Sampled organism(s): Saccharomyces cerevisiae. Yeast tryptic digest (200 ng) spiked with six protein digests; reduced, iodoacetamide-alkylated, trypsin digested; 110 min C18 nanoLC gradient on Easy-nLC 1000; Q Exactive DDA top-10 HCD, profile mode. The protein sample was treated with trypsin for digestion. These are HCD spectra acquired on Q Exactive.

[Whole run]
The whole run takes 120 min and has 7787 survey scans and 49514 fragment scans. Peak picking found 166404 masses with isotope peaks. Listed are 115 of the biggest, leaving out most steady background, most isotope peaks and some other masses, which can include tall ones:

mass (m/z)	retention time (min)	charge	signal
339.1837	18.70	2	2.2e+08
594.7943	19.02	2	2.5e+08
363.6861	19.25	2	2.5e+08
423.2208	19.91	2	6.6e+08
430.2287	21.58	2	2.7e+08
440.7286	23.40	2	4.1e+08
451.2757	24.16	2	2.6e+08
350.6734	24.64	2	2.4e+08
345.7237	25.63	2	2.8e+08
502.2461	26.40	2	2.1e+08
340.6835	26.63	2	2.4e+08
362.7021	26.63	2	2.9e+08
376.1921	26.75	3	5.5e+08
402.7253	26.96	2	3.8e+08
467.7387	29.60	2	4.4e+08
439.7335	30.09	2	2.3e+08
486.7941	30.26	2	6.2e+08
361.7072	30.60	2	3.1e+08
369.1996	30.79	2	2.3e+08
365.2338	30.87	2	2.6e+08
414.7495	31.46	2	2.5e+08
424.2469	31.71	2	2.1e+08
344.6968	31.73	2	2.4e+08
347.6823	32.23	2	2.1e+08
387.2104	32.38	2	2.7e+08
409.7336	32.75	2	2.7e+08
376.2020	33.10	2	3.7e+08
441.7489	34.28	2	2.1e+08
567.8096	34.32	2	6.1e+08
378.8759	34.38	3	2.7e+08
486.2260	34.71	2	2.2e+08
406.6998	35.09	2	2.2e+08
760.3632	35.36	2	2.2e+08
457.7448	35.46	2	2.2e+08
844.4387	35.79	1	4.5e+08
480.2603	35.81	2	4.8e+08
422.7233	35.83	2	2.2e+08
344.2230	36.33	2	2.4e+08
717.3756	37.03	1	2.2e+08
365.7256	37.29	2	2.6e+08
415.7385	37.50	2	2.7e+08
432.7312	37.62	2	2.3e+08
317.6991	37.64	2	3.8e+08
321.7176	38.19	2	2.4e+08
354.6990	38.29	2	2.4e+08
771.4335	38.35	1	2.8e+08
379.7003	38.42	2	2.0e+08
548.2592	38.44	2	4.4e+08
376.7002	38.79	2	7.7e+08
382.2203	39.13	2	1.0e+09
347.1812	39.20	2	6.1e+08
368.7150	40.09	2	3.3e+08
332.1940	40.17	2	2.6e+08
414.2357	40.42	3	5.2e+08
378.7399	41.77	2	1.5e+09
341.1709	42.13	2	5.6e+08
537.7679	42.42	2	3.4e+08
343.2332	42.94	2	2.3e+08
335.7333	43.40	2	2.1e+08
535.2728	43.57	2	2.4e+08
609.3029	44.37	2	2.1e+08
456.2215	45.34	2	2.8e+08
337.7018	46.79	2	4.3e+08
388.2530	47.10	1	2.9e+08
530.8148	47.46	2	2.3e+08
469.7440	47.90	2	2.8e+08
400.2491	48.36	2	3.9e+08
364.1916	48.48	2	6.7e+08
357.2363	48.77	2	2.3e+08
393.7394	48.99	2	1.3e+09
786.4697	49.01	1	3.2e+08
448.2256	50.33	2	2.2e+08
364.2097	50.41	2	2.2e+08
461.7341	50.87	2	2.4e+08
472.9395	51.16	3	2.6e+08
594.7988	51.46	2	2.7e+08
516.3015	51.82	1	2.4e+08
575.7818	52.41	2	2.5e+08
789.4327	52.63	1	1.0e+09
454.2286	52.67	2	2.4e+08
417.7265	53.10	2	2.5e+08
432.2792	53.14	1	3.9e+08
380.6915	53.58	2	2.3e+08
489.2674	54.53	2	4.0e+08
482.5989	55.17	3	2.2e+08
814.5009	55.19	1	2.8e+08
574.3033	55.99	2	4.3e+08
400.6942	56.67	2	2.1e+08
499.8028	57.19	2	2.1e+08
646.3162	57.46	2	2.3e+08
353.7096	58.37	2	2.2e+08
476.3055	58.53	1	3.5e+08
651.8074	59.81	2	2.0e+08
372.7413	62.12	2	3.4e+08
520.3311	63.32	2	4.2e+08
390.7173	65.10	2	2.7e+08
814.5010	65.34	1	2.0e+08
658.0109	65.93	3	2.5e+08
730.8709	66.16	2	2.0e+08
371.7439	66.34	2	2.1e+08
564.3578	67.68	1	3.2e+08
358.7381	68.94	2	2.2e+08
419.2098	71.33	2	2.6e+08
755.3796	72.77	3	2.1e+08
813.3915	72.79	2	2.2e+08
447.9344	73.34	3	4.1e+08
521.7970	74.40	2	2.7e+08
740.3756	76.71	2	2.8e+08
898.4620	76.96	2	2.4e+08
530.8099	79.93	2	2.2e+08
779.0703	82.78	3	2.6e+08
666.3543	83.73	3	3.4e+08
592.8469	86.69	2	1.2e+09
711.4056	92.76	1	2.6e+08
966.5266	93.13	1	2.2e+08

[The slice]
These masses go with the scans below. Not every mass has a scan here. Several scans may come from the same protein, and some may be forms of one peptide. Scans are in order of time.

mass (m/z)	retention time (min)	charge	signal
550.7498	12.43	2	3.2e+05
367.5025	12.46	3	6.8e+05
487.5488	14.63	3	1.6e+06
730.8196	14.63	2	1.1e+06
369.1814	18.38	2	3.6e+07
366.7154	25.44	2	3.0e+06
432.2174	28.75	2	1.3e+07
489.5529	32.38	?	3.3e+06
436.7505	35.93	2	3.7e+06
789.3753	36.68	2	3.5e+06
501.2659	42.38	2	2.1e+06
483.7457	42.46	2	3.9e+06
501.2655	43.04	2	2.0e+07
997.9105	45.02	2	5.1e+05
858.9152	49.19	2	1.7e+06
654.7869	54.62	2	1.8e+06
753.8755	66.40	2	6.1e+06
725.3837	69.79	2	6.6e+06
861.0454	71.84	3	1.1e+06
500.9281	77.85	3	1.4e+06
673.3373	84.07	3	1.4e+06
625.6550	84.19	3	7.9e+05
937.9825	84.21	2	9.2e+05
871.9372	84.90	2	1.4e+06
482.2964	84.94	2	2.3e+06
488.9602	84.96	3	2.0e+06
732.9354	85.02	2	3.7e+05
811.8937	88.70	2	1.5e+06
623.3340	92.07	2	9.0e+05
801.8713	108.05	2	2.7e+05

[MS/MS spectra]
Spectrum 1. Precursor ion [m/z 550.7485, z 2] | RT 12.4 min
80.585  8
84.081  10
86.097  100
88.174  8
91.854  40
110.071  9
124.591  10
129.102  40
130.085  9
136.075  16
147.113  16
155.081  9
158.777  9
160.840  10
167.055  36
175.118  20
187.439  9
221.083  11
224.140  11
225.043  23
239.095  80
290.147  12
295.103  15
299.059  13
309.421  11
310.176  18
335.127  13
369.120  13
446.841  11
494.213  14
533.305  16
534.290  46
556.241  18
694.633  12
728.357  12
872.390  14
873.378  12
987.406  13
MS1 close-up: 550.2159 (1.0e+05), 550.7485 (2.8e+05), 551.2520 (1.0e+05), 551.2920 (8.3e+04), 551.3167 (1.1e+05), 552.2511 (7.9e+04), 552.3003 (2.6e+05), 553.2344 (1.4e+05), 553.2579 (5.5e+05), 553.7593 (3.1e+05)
Peak labels: 175.118 = y1 +R, 290.147 = y2 +D, 556.241 = y4 +HE, 872.390 = y8, 987.406 = y9 +D, 494.213 = y9 2+, 86.097 = immonium L/I, 110.071 = immonium H
Top candidate: IDGSTAHEDR
P(correct): 0.95
Could also be: nothing close

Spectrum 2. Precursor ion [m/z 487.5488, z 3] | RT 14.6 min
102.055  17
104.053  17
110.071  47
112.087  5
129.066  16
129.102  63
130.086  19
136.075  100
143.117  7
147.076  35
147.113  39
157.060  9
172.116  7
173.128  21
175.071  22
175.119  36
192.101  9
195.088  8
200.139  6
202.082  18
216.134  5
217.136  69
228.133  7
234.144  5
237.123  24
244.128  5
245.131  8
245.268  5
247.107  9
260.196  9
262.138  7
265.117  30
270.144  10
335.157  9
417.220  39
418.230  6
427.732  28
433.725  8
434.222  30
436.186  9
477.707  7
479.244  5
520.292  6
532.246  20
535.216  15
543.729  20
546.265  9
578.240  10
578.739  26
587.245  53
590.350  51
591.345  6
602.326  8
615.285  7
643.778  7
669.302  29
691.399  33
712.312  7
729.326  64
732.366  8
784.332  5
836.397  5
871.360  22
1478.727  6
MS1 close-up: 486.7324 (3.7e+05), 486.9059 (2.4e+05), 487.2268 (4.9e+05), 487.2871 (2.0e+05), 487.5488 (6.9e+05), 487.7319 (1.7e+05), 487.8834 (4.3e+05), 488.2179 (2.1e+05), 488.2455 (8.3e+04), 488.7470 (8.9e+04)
Peak labels: 175.119 = y1 +R, 417.220 = y4 +GAN, 532.246 = y5 +D, 669.302 = y6 +H, 335.157 = y6 2+, 784.332 = y7 +D, 871.360 = y8 +S, 436.186 = y8 2+, 543.729 = y10 2+ +NT, 587.245 = y11 2+ +S, 175.071 = b2 +SS, 477.707 = y9-H2O 2+, 535.216 = y10-NH3 2+, 578.739 = y11-NH3 2+, 157.060 = b2-H2O, 270.144 = b3-H2O, 147.076 = a2, 110.071 = immonium H, 112.087 = immonium R-NH3
Top candidate: SSISNTSDHDGANR
P(correct): 0.99
Could also be: nothing close

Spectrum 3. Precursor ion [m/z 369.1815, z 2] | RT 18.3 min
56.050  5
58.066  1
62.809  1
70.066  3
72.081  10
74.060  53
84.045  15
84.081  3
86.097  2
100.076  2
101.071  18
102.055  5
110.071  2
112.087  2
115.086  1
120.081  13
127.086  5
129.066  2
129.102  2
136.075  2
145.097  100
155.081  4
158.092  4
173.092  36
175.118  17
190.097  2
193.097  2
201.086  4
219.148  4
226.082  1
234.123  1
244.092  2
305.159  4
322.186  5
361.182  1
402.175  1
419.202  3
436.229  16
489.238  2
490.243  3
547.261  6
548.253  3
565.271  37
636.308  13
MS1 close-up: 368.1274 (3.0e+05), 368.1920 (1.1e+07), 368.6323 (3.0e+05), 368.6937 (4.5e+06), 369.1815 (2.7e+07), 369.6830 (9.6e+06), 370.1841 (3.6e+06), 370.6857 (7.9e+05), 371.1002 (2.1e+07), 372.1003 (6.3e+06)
Peak labels: none made
Top candidate: none found

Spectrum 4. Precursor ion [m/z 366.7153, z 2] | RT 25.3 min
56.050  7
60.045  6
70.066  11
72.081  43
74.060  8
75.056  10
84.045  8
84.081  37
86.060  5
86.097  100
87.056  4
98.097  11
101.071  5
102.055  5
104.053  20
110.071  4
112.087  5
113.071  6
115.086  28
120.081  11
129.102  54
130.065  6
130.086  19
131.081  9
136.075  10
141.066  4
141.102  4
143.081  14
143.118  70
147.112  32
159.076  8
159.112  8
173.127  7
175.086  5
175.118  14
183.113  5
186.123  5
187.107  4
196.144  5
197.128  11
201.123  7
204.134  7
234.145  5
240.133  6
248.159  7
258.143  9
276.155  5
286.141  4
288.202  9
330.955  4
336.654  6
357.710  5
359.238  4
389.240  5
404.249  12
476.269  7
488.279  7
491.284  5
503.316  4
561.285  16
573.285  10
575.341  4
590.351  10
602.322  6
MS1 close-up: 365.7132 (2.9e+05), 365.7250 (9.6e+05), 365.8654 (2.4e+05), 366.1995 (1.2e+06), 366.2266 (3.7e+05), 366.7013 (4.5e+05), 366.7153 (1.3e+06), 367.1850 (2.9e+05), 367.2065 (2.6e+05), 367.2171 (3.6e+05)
Peak labels: 147.112 = y1 +K, 404.249 = y4 +GSL, 503.316 = y5 +V, 590.351 = y6 +S, 143.081 = b2 +AA, 129.102 = y1-H2O, 130.086 = y1-NH3, 115.086 = a2, 357.710 = prec-H2O 2+, 240.133 = internal ASV-H2O, 258.143 = internal ASV, 60.045 = immonium S, 72.081 = immonium V, 84.081 = immonium K-NH3, 86.097 = immonium L/I
Top candidate: AASVGSLK
P(correct): 0.95
Could also be: nothing close

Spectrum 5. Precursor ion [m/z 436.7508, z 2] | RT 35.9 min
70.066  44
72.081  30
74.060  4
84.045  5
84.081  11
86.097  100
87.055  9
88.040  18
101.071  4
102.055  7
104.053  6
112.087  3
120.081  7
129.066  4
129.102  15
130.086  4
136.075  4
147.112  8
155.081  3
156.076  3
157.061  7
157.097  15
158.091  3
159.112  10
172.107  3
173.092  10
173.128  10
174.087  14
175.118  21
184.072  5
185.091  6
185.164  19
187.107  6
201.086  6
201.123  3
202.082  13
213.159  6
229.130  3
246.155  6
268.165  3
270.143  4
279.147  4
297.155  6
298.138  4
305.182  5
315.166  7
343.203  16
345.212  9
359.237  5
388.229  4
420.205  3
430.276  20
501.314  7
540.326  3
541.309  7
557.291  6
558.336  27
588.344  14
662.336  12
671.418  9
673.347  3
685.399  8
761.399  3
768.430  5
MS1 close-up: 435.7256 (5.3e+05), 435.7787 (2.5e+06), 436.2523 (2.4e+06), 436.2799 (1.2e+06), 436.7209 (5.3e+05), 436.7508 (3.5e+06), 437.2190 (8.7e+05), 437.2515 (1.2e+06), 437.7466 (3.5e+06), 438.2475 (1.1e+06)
Peak labels: 175.118 = y1 +R, 246.155 = y2 +A, 359.237 = y3 +I, 430.276 = y4 +A, 558.336 = y5 +Q, 671.418 = y6 +I, 202.082 = b2 +NS, 315.166 = b3 +I, 158.091 = y1-NH3, 229.130 = y2-NH3, 541.309 = y5-NH3, 184.072 = b2-H2O, 297.155 = b3-H2O, 298.138 = b3-NH3, 87.055 = a1, 174.087 = a2, 84.045 = immonium Q-NH3, 86.097 = immonium L/I, 101.071 = immonium Q, 112.087 = immonium R-NH3
Top candidate: NSIQAIAR
P(correct): 0.99
Could also be: nothing close
Apparently also in the isolation window: IVLEDGTK [z=2] - 147.112 = y1, 213.159 = b2, 305.182 = y3, 420.205 = y4, 662.336 = y6, 761.399 = y7

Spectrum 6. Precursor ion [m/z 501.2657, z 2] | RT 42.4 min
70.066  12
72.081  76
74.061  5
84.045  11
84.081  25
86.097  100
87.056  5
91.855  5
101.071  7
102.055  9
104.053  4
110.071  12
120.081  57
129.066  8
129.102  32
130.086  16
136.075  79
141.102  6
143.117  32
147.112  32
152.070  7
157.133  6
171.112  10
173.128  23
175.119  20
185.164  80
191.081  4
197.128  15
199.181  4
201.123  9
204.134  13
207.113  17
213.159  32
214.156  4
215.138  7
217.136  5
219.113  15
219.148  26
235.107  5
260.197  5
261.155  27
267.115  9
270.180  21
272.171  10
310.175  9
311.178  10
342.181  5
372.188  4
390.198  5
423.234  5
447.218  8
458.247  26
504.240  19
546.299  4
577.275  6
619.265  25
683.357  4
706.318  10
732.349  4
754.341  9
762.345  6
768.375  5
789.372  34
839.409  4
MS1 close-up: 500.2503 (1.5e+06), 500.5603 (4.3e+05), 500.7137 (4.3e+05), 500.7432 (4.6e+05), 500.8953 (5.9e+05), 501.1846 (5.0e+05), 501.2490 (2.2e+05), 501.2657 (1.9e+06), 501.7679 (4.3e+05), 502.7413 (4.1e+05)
Peak labels: 147.112 = y1 +K, 204.134 = y2 +G, 390.198 = y3 +E(+57.02), 447.218 = y4 +G, 504.240 = y5 +G, 619.265 = y6 +D, 732.349 = y7 +I, 789.372 = y8 +G, 213.159 = b2 +VL, 270.180 = b3 +G, 129.102 = y1-H2O, 130.086 = y1-NH3, 372.188 = y3-H2O, 185.164 = a2, 143.117 = internal LG-CO, 171.112 = internal LG, 72.081 = immonium V, 84.081 = immonium K-NH3, 86.097 = immonium L/I
Top candidate: VLGIDGGE(+57.02)GK
P(correct): 0.70
Could also be: something unlisted (prob. 0.30)

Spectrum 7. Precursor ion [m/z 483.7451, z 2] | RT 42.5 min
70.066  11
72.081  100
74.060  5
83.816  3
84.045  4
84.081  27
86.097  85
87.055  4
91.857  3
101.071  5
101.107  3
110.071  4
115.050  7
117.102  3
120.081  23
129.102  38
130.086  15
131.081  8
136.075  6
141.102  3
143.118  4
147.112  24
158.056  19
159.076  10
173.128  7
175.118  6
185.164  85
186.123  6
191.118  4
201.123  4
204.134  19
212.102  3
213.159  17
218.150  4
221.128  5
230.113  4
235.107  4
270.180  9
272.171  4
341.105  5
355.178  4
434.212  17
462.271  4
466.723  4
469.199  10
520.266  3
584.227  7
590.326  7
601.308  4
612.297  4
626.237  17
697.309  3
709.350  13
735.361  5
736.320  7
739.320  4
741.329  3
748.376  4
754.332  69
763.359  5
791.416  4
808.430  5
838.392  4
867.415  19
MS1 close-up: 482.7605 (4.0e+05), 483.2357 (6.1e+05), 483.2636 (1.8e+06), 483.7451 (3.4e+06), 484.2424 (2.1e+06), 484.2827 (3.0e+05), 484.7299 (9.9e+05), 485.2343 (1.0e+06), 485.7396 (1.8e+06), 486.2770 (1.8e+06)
Peak labels: none made
Top candidate: none found

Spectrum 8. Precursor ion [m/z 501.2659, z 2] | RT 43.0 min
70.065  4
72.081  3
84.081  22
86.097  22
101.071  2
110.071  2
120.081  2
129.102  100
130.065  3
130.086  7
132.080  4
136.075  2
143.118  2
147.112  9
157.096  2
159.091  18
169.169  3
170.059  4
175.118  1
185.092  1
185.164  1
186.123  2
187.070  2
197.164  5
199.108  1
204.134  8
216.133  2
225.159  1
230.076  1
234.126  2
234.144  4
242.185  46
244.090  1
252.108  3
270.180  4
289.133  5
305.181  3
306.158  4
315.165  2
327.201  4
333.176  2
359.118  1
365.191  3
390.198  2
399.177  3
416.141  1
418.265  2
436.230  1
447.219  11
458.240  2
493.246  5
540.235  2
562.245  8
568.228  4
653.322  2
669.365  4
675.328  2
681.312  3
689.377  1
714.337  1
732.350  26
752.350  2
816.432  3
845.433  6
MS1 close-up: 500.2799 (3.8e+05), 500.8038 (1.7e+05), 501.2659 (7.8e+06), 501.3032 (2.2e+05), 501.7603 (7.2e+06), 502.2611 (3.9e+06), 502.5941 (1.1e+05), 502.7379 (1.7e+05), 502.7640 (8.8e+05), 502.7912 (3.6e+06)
Peak labels: 147.112 = y1 +K, 204.134 = y2 +G, 333.176 = y3 +E, 390.198 = y4 +G, 447.219 = y5 +G, 562.245 = y6 +D, 675.328 = y7 +I, 732.350 = y8 +G, 845.433 = y9 +L, 157.096 = b1 +(+57.02)-V, 270.180 = b2 +L, 327.201 = b3 +G, 130.086 = y1-NH3, 186.123 = y2-H2O, 315.165 = y3-H2O, 714.337 = y8-H2O, 129.102 = a1, 242.185 = a2, 187.070 = internal GE, 230.076 = internal DGG, 244.090 = internal GGE, 359.118 = internal DGGE, 72.081 = immonium V, 84.081 = immonium K-NH3, 86.097 = immonium L/I
Top candidate: (+57.02)-VLGIDGGEGK
P(correct): 0.90
Could also be: nothing close

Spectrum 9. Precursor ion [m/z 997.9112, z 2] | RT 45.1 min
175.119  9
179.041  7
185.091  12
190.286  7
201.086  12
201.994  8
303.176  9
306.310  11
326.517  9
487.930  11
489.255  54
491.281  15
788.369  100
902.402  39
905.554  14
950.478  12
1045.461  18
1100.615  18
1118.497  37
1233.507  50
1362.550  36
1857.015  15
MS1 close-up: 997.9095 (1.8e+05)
Peak labels: 175.119 = y1 +R, 303.176 = y2 +Q, 489.255 = y3 +W, 788.369 = y6 +PSD, 902.402 = y7 +N, 1118.497 = y9 +SE, 1233.507 = y10 +D, 1362.550 = y11 +E, 201.086 = b2 +AE, 185.091 = internal PS
Top candidate: AETTTEEDSENPSDWQR
P(correct): 0.99
Could also be: nothing close

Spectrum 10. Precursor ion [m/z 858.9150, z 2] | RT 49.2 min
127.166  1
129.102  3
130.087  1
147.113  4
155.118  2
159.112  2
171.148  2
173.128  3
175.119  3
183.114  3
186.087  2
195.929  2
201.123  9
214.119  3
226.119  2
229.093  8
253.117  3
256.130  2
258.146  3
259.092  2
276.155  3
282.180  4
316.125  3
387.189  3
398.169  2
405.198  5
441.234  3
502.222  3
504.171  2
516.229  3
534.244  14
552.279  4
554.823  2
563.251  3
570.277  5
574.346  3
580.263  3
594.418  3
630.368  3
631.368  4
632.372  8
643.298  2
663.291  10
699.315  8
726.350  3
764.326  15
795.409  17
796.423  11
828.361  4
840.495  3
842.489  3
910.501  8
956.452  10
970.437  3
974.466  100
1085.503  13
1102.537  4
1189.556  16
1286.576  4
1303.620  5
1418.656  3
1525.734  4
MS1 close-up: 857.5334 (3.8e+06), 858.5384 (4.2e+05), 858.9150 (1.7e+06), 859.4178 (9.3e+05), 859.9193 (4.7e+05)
Peak labels: 147.113 = y1 +K, 276.155 = y2 +E, 405.198 = y3 +E, 534.244 = y4 +E, 663.291 = y5 +E, 764.326 = y6 +T, 974.466 = y8 +PL, 1102.537 = y9 +Q, 1189.556 = y10 +S, 1303.620 = y11 +N, 201.123 = b2 +LS, 129.102 = y1-H2O, 130.087 = y1-NH3, 258.146 = y2-H2O, 387.189 = y3-H2O, 516.229 = y4-H2O, 956.452 = y8-H2O, 1085.503 = y9-NH3, 1286.576 = y11-NH3, 643.298 = y11-H2O 2+, 183.114 = b2-H2O, 282.180 = b3-H2O, 726.350 = b7-NH3, 173.128 = a2, 214.119 = internal VN, 226.119 = internal QP, 229.093 = internal NN, 259.092 = internal EE, 316.125 = internal NNS, 441.234 = internal PLTE, 570.277 = internal PLTEE, 699.315 = internal PLTEEE
Top candidate: LSVNNSQPLTEEEEK
P(correct): 0.99
Could also be: nothing close

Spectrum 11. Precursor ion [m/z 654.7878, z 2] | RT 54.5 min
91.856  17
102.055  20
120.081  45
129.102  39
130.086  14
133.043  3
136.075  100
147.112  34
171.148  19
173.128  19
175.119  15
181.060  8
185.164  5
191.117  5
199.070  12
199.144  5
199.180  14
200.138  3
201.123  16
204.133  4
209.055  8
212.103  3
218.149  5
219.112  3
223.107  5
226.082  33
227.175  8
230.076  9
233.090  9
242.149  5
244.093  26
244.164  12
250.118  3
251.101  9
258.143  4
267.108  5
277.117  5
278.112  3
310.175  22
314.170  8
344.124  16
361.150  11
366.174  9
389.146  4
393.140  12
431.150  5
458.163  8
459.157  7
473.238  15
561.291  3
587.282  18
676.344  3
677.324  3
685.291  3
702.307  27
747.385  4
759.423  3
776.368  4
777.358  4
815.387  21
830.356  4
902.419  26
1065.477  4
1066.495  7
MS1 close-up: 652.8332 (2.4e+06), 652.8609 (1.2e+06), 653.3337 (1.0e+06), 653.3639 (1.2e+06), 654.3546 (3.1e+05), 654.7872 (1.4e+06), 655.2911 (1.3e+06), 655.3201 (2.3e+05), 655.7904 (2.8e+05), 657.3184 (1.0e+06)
Peak labels: 147.112 = y1 +K, 310.175 = y2 +Y, 473.238 = y3 +Y, 587.282 = y4 +N, 702.307 = y5 +D, 815.387 = y6 +I, 902.419 = y7 +S, 1065.477 = y8 +Y, 244.093 = b2 +EN, 129.102 = y1-H2O, 130.086 = y1-NH3, 685.291 = y5-NH3, 226.082 = b2-H2O, 389.146 = b3-H2O, 102.055 = a1, 173.128 = internal SI-CO, 201.123 = internal SI, 223.107 = internal YS-CO, 230.076 = internal DN, 233.090 = internal YS-H2O, 250.118 = internal NY-CO, 251.101 = internal YS, 278.112 = internal NY, 393.140 = internal DNY, 136.075 = immonium Y
Top candidate: ENYSIDNYYK
P(correct): 0.99
Could also be: nothing close

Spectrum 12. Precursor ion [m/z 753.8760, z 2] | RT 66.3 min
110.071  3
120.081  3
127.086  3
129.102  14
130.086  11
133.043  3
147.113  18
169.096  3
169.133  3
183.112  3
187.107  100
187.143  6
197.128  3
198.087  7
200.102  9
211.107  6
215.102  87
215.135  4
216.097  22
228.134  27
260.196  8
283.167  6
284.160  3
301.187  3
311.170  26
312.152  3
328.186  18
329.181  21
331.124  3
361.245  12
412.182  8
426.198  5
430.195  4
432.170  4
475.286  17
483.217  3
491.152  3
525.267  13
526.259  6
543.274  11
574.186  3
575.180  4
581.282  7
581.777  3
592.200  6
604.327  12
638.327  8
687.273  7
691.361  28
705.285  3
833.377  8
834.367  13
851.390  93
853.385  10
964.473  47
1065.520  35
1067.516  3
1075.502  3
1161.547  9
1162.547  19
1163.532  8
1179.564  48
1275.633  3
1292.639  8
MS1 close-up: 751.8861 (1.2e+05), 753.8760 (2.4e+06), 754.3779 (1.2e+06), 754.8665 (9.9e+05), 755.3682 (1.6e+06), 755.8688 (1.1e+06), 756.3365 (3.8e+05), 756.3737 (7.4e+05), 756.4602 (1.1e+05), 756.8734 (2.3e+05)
Peak labels: 147.113 = y1 +K, 260.196 = y2 +L, 361.245 = y3 +T, 475.286 = y4 +N, 604.327 = y5 +E, 691.361 = y6 +S, 851.390 = y7 +C(+57.02), 426.198 = y7 2+, 964.473 = y8 +I, 1065.520 = y9 +T, 1179.564 = y10 +N, 1292.639 = y11 +I, 215.102 = b2 +DV, 328.186 = b3 +I, 543.274 = b5 +NT, 129.102 = y1-H2O, 130.086 = y1-NH3, 833.377 = y7-H2O, 834.367 = y7-NH3, 1161.547 = y10-H2O, 1162.547 = y10-NH3, 581.282 = y10-H2O 2+, 581.777 = y10-NH3 2+, 525.267 = b5-H2O, 187.107 = a2, 198.087 = internal NT-H2O, 216.097 = internal NT, 228.134 = internal IN, 311.170 = internal INT-H2O, 329.181 = internal INT, 331.124 = internal SEN, 432.170 = internal SENT, 491.152 = internal C(+57.02)SEN, 133.043 = immonium C(cam)
Top candidate: DVINTIC(+57.02)SENTLK
P(correct): 0.99
Could also be: nothing close

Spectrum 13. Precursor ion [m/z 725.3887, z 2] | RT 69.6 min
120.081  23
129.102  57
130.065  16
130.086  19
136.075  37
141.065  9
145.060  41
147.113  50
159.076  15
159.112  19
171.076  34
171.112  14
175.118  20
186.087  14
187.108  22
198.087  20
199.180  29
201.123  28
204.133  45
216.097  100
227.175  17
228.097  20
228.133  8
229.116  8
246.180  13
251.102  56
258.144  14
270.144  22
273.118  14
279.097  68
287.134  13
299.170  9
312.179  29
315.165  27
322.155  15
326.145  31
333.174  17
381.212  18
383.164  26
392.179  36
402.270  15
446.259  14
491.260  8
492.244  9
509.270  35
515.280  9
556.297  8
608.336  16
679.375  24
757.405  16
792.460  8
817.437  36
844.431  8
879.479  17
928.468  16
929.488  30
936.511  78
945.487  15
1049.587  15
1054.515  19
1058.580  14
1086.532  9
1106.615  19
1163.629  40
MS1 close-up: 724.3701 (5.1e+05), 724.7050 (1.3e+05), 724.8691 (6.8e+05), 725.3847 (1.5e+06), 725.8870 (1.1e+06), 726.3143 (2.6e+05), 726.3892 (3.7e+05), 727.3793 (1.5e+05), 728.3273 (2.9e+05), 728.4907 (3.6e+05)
Peak labels: 147.113 = y1 +K, 381.212 = y3 +YA, 509.270 = y4 +Q, 608.336 = y5 +V, 679.375 = y6 +A, 792.460 = y7 +L, 879.479 = y8 +S, 936.511 = y9 +G, 1049.587 = y10 +L, 1106.615 = y11 +G, 1163.629 = y12 +G, 145.060 = b2 +SG, 216.097 = b3 +A, 287.134 = b4 +A, 129.102 = y1-H2O, 130.086 = y1-NH3, 201.123 = y2-NH3, 491.260 = y4-H2O, 492.244 = y4-NH3, 198.087 = b3-H2O, 326.145 = b5-H2O, 383.164 = b6-H2O, 171.112 = internal GL, 186.087 = internal AGG, 228.133 = internal VQ, 258.144 = internal LGS, 299.170 = internal AVQ, 315.165 = internal GLGS, 136.075 = immonium Y
Top candidate: SGAAGGLGSLAVQYAK
P(correct): 0.99
Could also be: nothing close

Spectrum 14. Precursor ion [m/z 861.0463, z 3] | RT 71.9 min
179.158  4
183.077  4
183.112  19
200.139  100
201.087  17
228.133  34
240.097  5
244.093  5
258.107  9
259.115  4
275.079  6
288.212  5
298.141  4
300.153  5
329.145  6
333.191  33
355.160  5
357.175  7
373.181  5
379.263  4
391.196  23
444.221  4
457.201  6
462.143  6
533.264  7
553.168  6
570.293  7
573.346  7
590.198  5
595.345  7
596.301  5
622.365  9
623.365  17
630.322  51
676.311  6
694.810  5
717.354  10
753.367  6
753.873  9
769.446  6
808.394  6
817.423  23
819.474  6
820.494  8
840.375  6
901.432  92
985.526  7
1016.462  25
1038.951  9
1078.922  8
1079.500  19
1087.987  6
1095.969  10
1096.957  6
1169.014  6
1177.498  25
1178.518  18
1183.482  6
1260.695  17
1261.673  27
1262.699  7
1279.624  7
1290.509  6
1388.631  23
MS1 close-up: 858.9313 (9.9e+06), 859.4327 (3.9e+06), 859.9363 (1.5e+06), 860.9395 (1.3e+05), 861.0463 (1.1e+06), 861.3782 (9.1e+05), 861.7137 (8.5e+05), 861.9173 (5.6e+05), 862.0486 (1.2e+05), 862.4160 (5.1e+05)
Peak labels: 333.191 = y2 +WK, 533.264 = y4 +AE, 630.322 = y5 +P, 717.354 = y6 +S, 901.432 = y8 +PS, 1016.462 = y9 +D, 1388.631 = y12 +DEK, 694.810 = y12 2+, 1038.951 = y17 2+, 1095.969 = y18 2+ +N, 1177.498 = y19 2+ +Y, 228.133 = b2 +NL, 391.196 = b3 +Y, 444.221 = y3-H2O, 373.181 = b3-H2O, 1290.509 = b10-H2O, 200.139 = a2, 183.077 = internal AE-H2O, 201.087 = internal AE, 275.079 = internal NC(+57.02), 462.143 = internal C(+57.02)DW, 553.168 = internal YNC(+57.02)D, 590.198 = internal C(+57.02)DWQ
Top candidate: NLYNC(+57.02)DWQVDEKDPSSPAEWK
P(correct): 0.99
Could also be: nothing close

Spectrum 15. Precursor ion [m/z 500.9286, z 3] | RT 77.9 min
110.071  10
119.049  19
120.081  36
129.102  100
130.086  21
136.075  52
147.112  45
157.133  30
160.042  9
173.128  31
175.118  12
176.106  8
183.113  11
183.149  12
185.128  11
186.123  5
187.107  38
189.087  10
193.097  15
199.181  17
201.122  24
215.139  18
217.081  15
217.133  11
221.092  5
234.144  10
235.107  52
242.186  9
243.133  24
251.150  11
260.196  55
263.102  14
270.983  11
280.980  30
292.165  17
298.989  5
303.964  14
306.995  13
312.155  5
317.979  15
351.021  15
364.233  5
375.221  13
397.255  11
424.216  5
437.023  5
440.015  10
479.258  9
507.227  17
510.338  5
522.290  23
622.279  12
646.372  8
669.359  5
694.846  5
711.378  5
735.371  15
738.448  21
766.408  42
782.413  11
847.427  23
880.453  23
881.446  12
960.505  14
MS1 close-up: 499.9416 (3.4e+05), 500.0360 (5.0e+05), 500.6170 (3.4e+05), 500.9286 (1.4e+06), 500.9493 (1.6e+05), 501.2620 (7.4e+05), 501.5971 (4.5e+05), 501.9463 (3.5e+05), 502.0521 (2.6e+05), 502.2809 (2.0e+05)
Peak labels: 147.112 = y1 +K, 260.196 = y2 +L, 375.221 = y3 +D, 522.290 = y4 +F, 669.359 = y5 +F, 766.408 = y6 +P, 880.453 = y7 +N, 201.122 = b2 +LS, 735.371 = b6, 129.102 = y1-H2O, 130.086 = y1-NH3, 242.186 = y2-H2O, 183.113 = b2-H2O, 312.155 = b3-H2O, 173.128 = a2, 120.081 = immonium F, 136.075 = immonium Y
Top candidate: LSEYKNPFFDLK
P(correct): 0.99
Could also be: nothing close

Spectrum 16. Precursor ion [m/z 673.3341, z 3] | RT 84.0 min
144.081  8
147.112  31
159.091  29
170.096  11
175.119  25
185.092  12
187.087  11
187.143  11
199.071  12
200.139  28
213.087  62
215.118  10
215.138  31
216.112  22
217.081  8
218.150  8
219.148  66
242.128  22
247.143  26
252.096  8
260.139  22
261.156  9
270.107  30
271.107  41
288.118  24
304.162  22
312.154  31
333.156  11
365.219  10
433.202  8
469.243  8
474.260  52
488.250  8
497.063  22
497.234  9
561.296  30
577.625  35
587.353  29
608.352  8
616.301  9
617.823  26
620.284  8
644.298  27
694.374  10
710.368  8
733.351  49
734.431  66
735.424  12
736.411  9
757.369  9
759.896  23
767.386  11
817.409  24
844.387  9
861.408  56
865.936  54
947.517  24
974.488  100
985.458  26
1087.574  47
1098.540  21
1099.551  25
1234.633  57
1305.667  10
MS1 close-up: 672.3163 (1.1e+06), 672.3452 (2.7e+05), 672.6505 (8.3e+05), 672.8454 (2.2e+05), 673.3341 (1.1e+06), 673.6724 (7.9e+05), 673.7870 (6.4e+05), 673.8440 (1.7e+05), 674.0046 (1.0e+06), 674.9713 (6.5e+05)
Peak labels: 175.119 = y1 +R, 304.162 = y2 +E, 433.202 = y3 +E, 561.296 = y4 +K, 733.351 = y6 +GD, 861.408 = y7 +Q, 974.488 = y8 +L, 1087.574 = y9 +I, 1234.633 = y10 +F, 617.823 = y10 2+, 1305.667 = y11 +A, 710.368 = y12 2+ +N, 759.896 = y13 2+ +V, 817.409 = y14 2+ +D, 865.936 = y15 2+ +P, 577.625 = y15 3+, 844.387 = y7-NH3, 260.139 = a2, 312.154 = internal PDV, 333.156 = internal NAF, 497.234 = internal PDVNA, 644.298 = internal PDVNAF, 159.091 = immonium W
Top candidate: WTPDVNAFILQGDKEER
P(correct): 0.99
Could also be: nothing close

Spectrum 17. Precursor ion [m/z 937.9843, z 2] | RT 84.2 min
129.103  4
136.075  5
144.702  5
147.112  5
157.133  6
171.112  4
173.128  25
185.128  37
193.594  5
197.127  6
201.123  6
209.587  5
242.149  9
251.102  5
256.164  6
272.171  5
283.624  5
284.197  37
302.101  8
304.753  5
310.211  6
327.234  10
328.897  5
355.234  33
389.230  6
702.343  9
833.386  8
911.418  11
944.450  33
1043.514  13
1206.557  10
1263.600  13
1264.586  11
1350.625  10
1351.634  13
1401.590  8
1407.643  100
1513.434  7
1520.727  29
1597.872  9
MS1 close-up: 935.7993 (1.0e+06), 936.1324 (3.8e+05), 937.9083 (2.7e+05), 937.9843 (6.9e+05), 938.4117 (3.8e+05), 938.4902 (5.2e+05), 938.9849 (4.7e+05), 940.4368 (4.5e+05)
Peak labels: 944.450 = y7, 1043.514 = y8 +V, 1206.557 = y9 +Y, 1263.600 = y10 +G, 1350.625 = y11 +S, 1407.643 = y12 +G, 1520.727 = y13 +I, 185.128 = b2 +LA, 284.197 = b3 +V, 355.234 = b4 +A, 157.133 = a2, 171.112 = internal AV, 242.149 = internal AVA, 136.075 = immonium Y, 1351.634 = y11 isotope
Top candidate: LAVAIGSGYVYQTTFER
P(correct): 0.99
Could also be: nothing close

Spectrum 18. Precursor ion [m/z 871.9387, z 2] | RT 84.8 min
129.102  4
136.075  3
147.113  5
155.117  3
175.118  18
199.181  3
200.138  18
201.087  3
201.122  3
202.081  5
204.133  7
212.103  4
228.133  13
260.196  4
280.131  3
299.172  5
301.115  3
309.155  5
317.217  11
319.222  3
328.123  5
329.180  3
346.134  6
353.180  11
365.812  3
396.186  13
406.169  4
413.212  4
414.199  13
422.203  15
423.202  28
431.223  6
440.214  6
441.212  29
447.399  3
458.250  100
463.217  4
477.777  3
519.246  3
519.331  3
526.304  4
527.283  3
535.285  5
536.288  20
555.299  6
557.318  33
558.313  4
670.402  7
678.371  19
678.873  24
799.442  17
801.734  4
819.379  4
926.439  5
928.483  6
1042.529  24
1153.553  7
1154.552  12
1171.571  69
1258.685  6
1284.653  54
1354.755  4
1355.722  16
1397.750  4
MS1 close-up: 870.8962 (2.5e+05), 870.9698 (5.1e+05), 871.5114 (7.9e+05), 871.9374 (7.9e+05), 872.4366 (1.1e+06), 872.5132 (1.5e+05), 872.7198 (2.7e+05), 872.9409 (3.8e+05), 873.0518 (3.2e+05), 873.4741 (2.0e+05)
Peak labels: 175.118 = y1 +R, 458.250 = y3 +PW, 557.318 = y4 +V, 670.402 = y5 +I, 799.442 = y6 +E, 928.483 = y7 +E, 1042.529 = y8 +N, 1171.571 = y9 +E, 1284.653 = y10 +I, 1397.750 = y11 +L, 346.134 = b4, 1153.553 = y9-H2O, 1154.552 = y9-NH3, 328.123 = b4-H2O, 441.212 = b5-H2O, 201.122 = internal SL, 202.081 = internal SN
Top candidate: GSNSLIENEEIVPWR
P(correct): 0.99
Could also be: nothing close

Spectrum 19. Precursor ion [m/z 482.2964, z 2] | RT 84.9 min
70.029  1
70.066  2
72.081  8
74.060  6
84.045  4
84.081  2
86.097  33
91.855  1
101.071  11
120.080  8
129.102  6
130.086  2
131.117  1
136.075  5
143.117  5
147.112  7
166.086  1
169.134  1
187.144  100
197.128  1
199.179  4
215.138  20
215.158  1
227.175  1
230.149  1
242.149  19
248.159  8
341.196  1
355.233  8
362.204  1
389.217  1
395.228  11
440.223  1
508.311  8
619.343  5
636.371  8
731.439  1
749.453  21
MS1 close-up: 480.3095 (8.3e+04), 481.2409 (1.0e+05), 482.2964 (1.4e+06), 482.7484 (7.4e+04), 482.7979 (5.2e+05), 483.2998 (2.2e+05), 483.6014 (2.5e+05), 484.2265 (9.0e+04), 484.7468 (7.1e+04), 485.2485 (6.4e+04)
Peak labels: 147.112 = y1 +K, 248.159 = y2 +T, 395.228 = y3 +F, 508.311 = y4 +I, 636.371 = y5 +Q, 749.453 = y6 +L, 215.138 = b2 +TL, 129.102 = y1-H2O, 130.086 = y1-NH3, 230.149 = y2-H2O, 619.343 = y5-NH3, 731.439 = y6-H2O, 197.128 = b2-H2O, 74.060 = a1, 187.144 = a2, 199.179 = internal LL-CO, 227.175 = internal LL, 242.149 = internal LQ, 355.233 = internal LLQ, 362.204 = internal IFT, 389.217 = internal QIF, 84.045 = immonium Q-NH3, 84.081 = immonium K-NH3, 86.097 = immonium L/I, 101.071 = immonium Q, 120.080 = immonium F
Top candidate: TLLQIFTK
P(correct): 0.99
Could also be: nothing close

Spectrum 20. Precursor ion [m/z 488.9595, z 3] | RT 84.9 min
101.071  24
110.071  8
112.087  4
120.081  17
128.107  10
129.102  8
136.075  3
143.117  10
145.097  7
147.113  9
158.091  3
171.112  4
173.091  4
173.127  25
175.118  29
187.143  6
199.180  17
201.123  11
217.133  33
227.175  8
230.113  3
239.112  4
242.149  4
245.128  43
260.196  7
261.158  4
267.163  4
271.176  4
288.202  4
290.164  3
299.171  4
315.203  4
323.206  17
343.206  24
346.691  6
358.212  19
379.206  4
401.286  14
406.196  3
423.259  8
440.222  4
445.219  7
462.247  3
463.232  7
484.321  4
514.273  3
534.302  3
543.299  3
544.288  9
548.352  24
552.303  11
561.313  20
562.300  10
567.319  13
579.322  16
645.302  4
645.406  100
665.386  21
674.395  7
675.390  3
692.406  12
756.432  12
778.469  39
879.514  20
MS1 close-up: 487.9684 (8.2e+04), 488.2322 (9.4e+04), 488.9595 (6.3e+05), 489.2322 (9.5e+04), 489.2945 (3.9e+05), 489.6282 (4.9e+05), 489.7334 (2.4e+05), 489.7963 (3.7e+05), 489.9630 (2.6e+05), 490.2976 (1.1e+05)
Peak labels: 175.118 = y1 +R, 288.202 = y2 +L, 401.286 = y3 +L, 548.352 = y4 +F, 645.406 = y5 +P, 323.206 = y5 2+, 242.149 = b2 +QL, 379.206 = b3 +H, 579.322 = b5 +TV, 290.164 = b5 2+, 692.406 = b6 +L, 158.091 = y1-NH3, 271.176 = y2-NH3, 756.432 = y6-NH3, 462.247 = b4-H2O, 463.232 = b4-NH3, 561.313 = b5-H2O, 562.300 = b5-NH3, 674.395 = b6-H2O, 101.071 = a1, 173.127 = internal TV-CO, 199.180 = internal LL-CO, 201.123 = internal TV, 217.133 = internal PF-CO, 227.175 = internal LL, 239.112 = internal HT, 245.128 = internal PF, 261.158 = internal FL, 358.212 = internal PFL, 110.071 = immonium H, 112.087 = immonium R-NH3, 120.081 = immonium F
Top candidate: QLHTVLQPFLLR
P(correct): 0.99
Could also be: nothing close

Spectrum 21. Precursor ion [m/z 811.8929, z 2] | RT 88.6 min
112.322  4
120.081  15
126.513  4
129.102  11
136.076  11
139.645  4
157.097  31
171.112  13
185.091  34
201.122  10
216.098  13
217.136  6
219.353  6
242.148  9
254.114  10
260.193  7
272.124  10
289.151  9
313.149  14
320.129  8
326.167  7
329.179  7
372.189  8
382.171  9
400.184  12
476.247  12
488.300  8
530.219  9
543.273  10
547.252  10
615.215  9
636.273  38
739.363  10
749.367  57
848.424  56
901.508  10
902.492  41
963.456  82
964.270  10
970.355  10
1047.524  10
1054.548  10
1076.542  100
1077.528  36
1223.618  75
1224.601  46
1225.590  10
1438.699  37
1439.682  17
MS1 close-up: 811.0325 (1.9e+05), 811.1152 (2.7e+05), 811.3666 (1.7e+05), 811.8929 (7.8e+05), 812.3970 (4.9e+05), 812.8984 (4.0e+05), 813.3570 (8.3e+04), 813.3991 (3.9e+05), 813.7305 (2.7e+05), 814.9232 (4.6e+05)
Peak labels: 476.247 = y4, 636.273 = y5 +C(+57.02), 749.367 = y6 +L, 848.424 = y7 +V, 963.456 = y8 +D, 1076.542 = y9 +I, 1223.618 = y10 +F, 1438.699 = y12 +SQ, 185.091 = b2 +SP, 272.124 = b3 +S, 400.184 = b4 +Q, 547.252 = b5 +F, 254.114 = b3-H2O, 382.171 = b4-H2O, 530.219 = b5-NH3, 157.097 = a2, 372.189 = a4, 216.098 = internal SQ, 313.149 = internal PSQ, 120.081 = immonium F
Top candidate: SPSQFIDVLC(+57.02)ETAR
P(correct): 0.99
Could also be: nothing close

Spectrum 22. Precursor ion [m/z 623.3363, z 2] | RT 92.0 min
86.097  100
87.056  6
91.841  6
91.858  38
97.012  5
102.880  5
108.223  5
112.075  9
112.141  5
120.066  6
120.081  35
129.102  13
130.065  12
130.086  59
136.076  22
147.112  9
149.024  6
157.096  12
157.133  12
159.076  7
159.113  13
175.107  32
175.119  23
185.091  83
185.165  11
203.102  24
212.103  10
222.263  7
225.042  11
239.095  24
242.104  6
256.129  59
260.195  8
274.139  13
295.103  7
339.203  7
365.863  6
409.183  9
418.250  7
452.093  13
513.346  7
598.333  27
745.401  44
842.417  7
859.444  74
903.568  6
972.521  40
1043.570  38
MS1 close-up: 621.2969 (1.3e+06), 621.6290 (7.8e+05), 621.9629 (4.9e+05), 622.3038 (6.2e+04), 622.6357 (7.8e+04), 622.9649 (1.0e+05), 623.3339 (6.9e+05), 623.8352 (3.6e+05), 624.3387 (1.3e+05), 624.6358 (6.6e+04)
Peak labels: 175.119 = y1 +R, 598.333 = y4 +FLY, 745.401 = y5 +F, 859.444 = y6 +N, 972.521 = y7 +I, 1043.570 = y8 +A, 203.102 = b2 +TT, 274.139 = b3 +A, 842.417 = y6-NH3, 185.091 = b2-H2O, 256.129 = b3-H2O, 175.107 = a2, 409.183 = internal NFF, 86.097 = immonium L/I, 87.056 = immonium N, 120.081 = immonium F, 136.076 = immonium Y
Top candidate: TTAINFFLYR
P(correct): 0.99
Could also be: nothing close

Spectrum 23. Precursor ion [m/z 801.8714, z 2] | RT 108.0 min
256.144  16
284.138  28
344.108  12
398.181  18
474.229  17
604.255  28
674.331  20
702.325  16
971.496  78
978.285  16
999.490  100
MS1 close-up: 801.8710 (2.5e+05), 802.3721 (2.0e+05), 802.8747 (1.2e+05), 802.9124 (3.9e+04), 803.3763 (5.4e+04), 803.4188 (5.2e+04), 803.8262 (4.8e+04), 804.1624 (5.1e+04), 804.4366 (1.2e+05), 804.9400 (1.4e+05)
Peak labels: 604.255 = y5, 474.229 = b3 +RMW, 702.325 = b5 +PM, 999.490 = b8 +PSL, 674.331 = a5, 971.496 = a8, 256.144 = internal WP-CO, 284.138 = internal WP, 398.181 = internal PWN
Top candidate: RMWPMPSLPWNGM
P(correct): 0.90
Could also be: nothing close

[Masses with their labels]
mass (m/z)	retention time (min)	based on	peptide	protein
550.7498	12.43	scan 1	IDGSTAHEDR	ISW1
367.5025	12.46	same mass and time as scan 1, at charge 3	IDGSTAHEDR	ISW1
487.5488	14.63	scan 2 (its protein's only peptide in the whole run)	SSISNTSDHDGANR	YMR295C (rests on one peptide)
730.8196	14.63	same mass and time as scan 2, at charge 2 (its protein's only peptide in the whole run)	SSISNTSDHDGANR	YMR295C (rests on one peptide)
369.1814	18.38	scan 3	unassigned	-
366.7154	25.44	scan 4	AASVGSLK	NAS6
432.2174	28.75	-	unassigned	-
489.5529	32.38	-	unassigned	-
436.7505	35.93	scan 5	NSIQAIAR	ISW1
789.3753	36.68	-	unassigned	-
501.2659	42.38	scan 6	VLGIDGGE(+57.02)GK (uncertain)	ADH1, if the peptide is right
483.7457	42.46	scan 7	unassigned	-
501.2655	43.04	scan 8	(+57.02)-VLGIDGGEGK	ADH1
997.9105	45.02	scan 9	AETTTEEDSENPSDWQR	ITC1
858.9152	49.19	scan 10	LSVNNSQPLTEEEEK	ISW1
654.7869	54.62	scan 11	ENYSIDNYYK	ISW1
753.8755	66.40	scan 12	DVINTIC(+57.02)SENTLK	HOG1
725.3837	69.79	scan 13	SGAAGGLGSLAVQYAK	ADH1 (or a close relative)
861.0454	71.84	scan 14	NLYNC(+57.02)DWQVDEKDPSSPAEWK	TSR1
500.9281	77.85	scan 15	LSEYKNPFFDLK	ISW1
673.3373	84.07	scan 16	WTPDVNAFILQGDKEER	ISW1
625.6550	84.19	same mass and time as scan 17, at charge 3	LAVAIGSGYVYQTTFER	ILV5
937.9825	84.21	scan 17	LAVAIGSGYVYQTTFER	ILV5
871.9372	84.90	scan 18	GSNSLIENEEIVPWR	APM3
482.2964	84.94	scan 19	TLLQIFTK	TOM1
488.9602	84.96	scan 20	QLHTVLQPFLLR	ISW1
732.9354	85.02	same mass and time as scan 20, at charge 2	QLHTVLQPFLLR	ISW1
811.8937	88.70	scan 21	SPSQFIDVLC(+57.02)ETAR	TOM1
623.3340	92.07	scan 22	TTAINFFLYR	TOM1
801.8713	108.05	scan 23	RMWPMPSLPWNGM	TSR1

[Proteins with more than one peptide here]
- Scans 1, 5, 10, 11, 15, 16 and 20: 7 peptides of ISWI chromatin-remodeling complex ATPase ISW1 (ISW1, P38144). These scans cover residues 267-283, 400-411, 548-557, 773-782, 860-874, 905-912 and 968-979 of its 1129 residues.
- Scans 8 and 13: 2 peptides of Alcohol dehydrogenase 1 (ADH1, P00330). These scans cover residues 177-192 and 198-207 of its 348 residues. 1 of the peptides could also come from a close relative. Scan 6 may belong here too.
- Scans 14 and 23: 2 peptides of Ribosome biogenesis protein TSR1 (TSR1, Q07381). These scans cover residues 506-526 and 776-788 of its 788 residues.
- Scans 19, 21 and 22: 3 peptides of E3 ubiquitin-protein ligase TOM1 (TOM1, Q03280). These scans cover residues 1309-1316, 1557-1570 and 1695-1704 of its 3268 residues.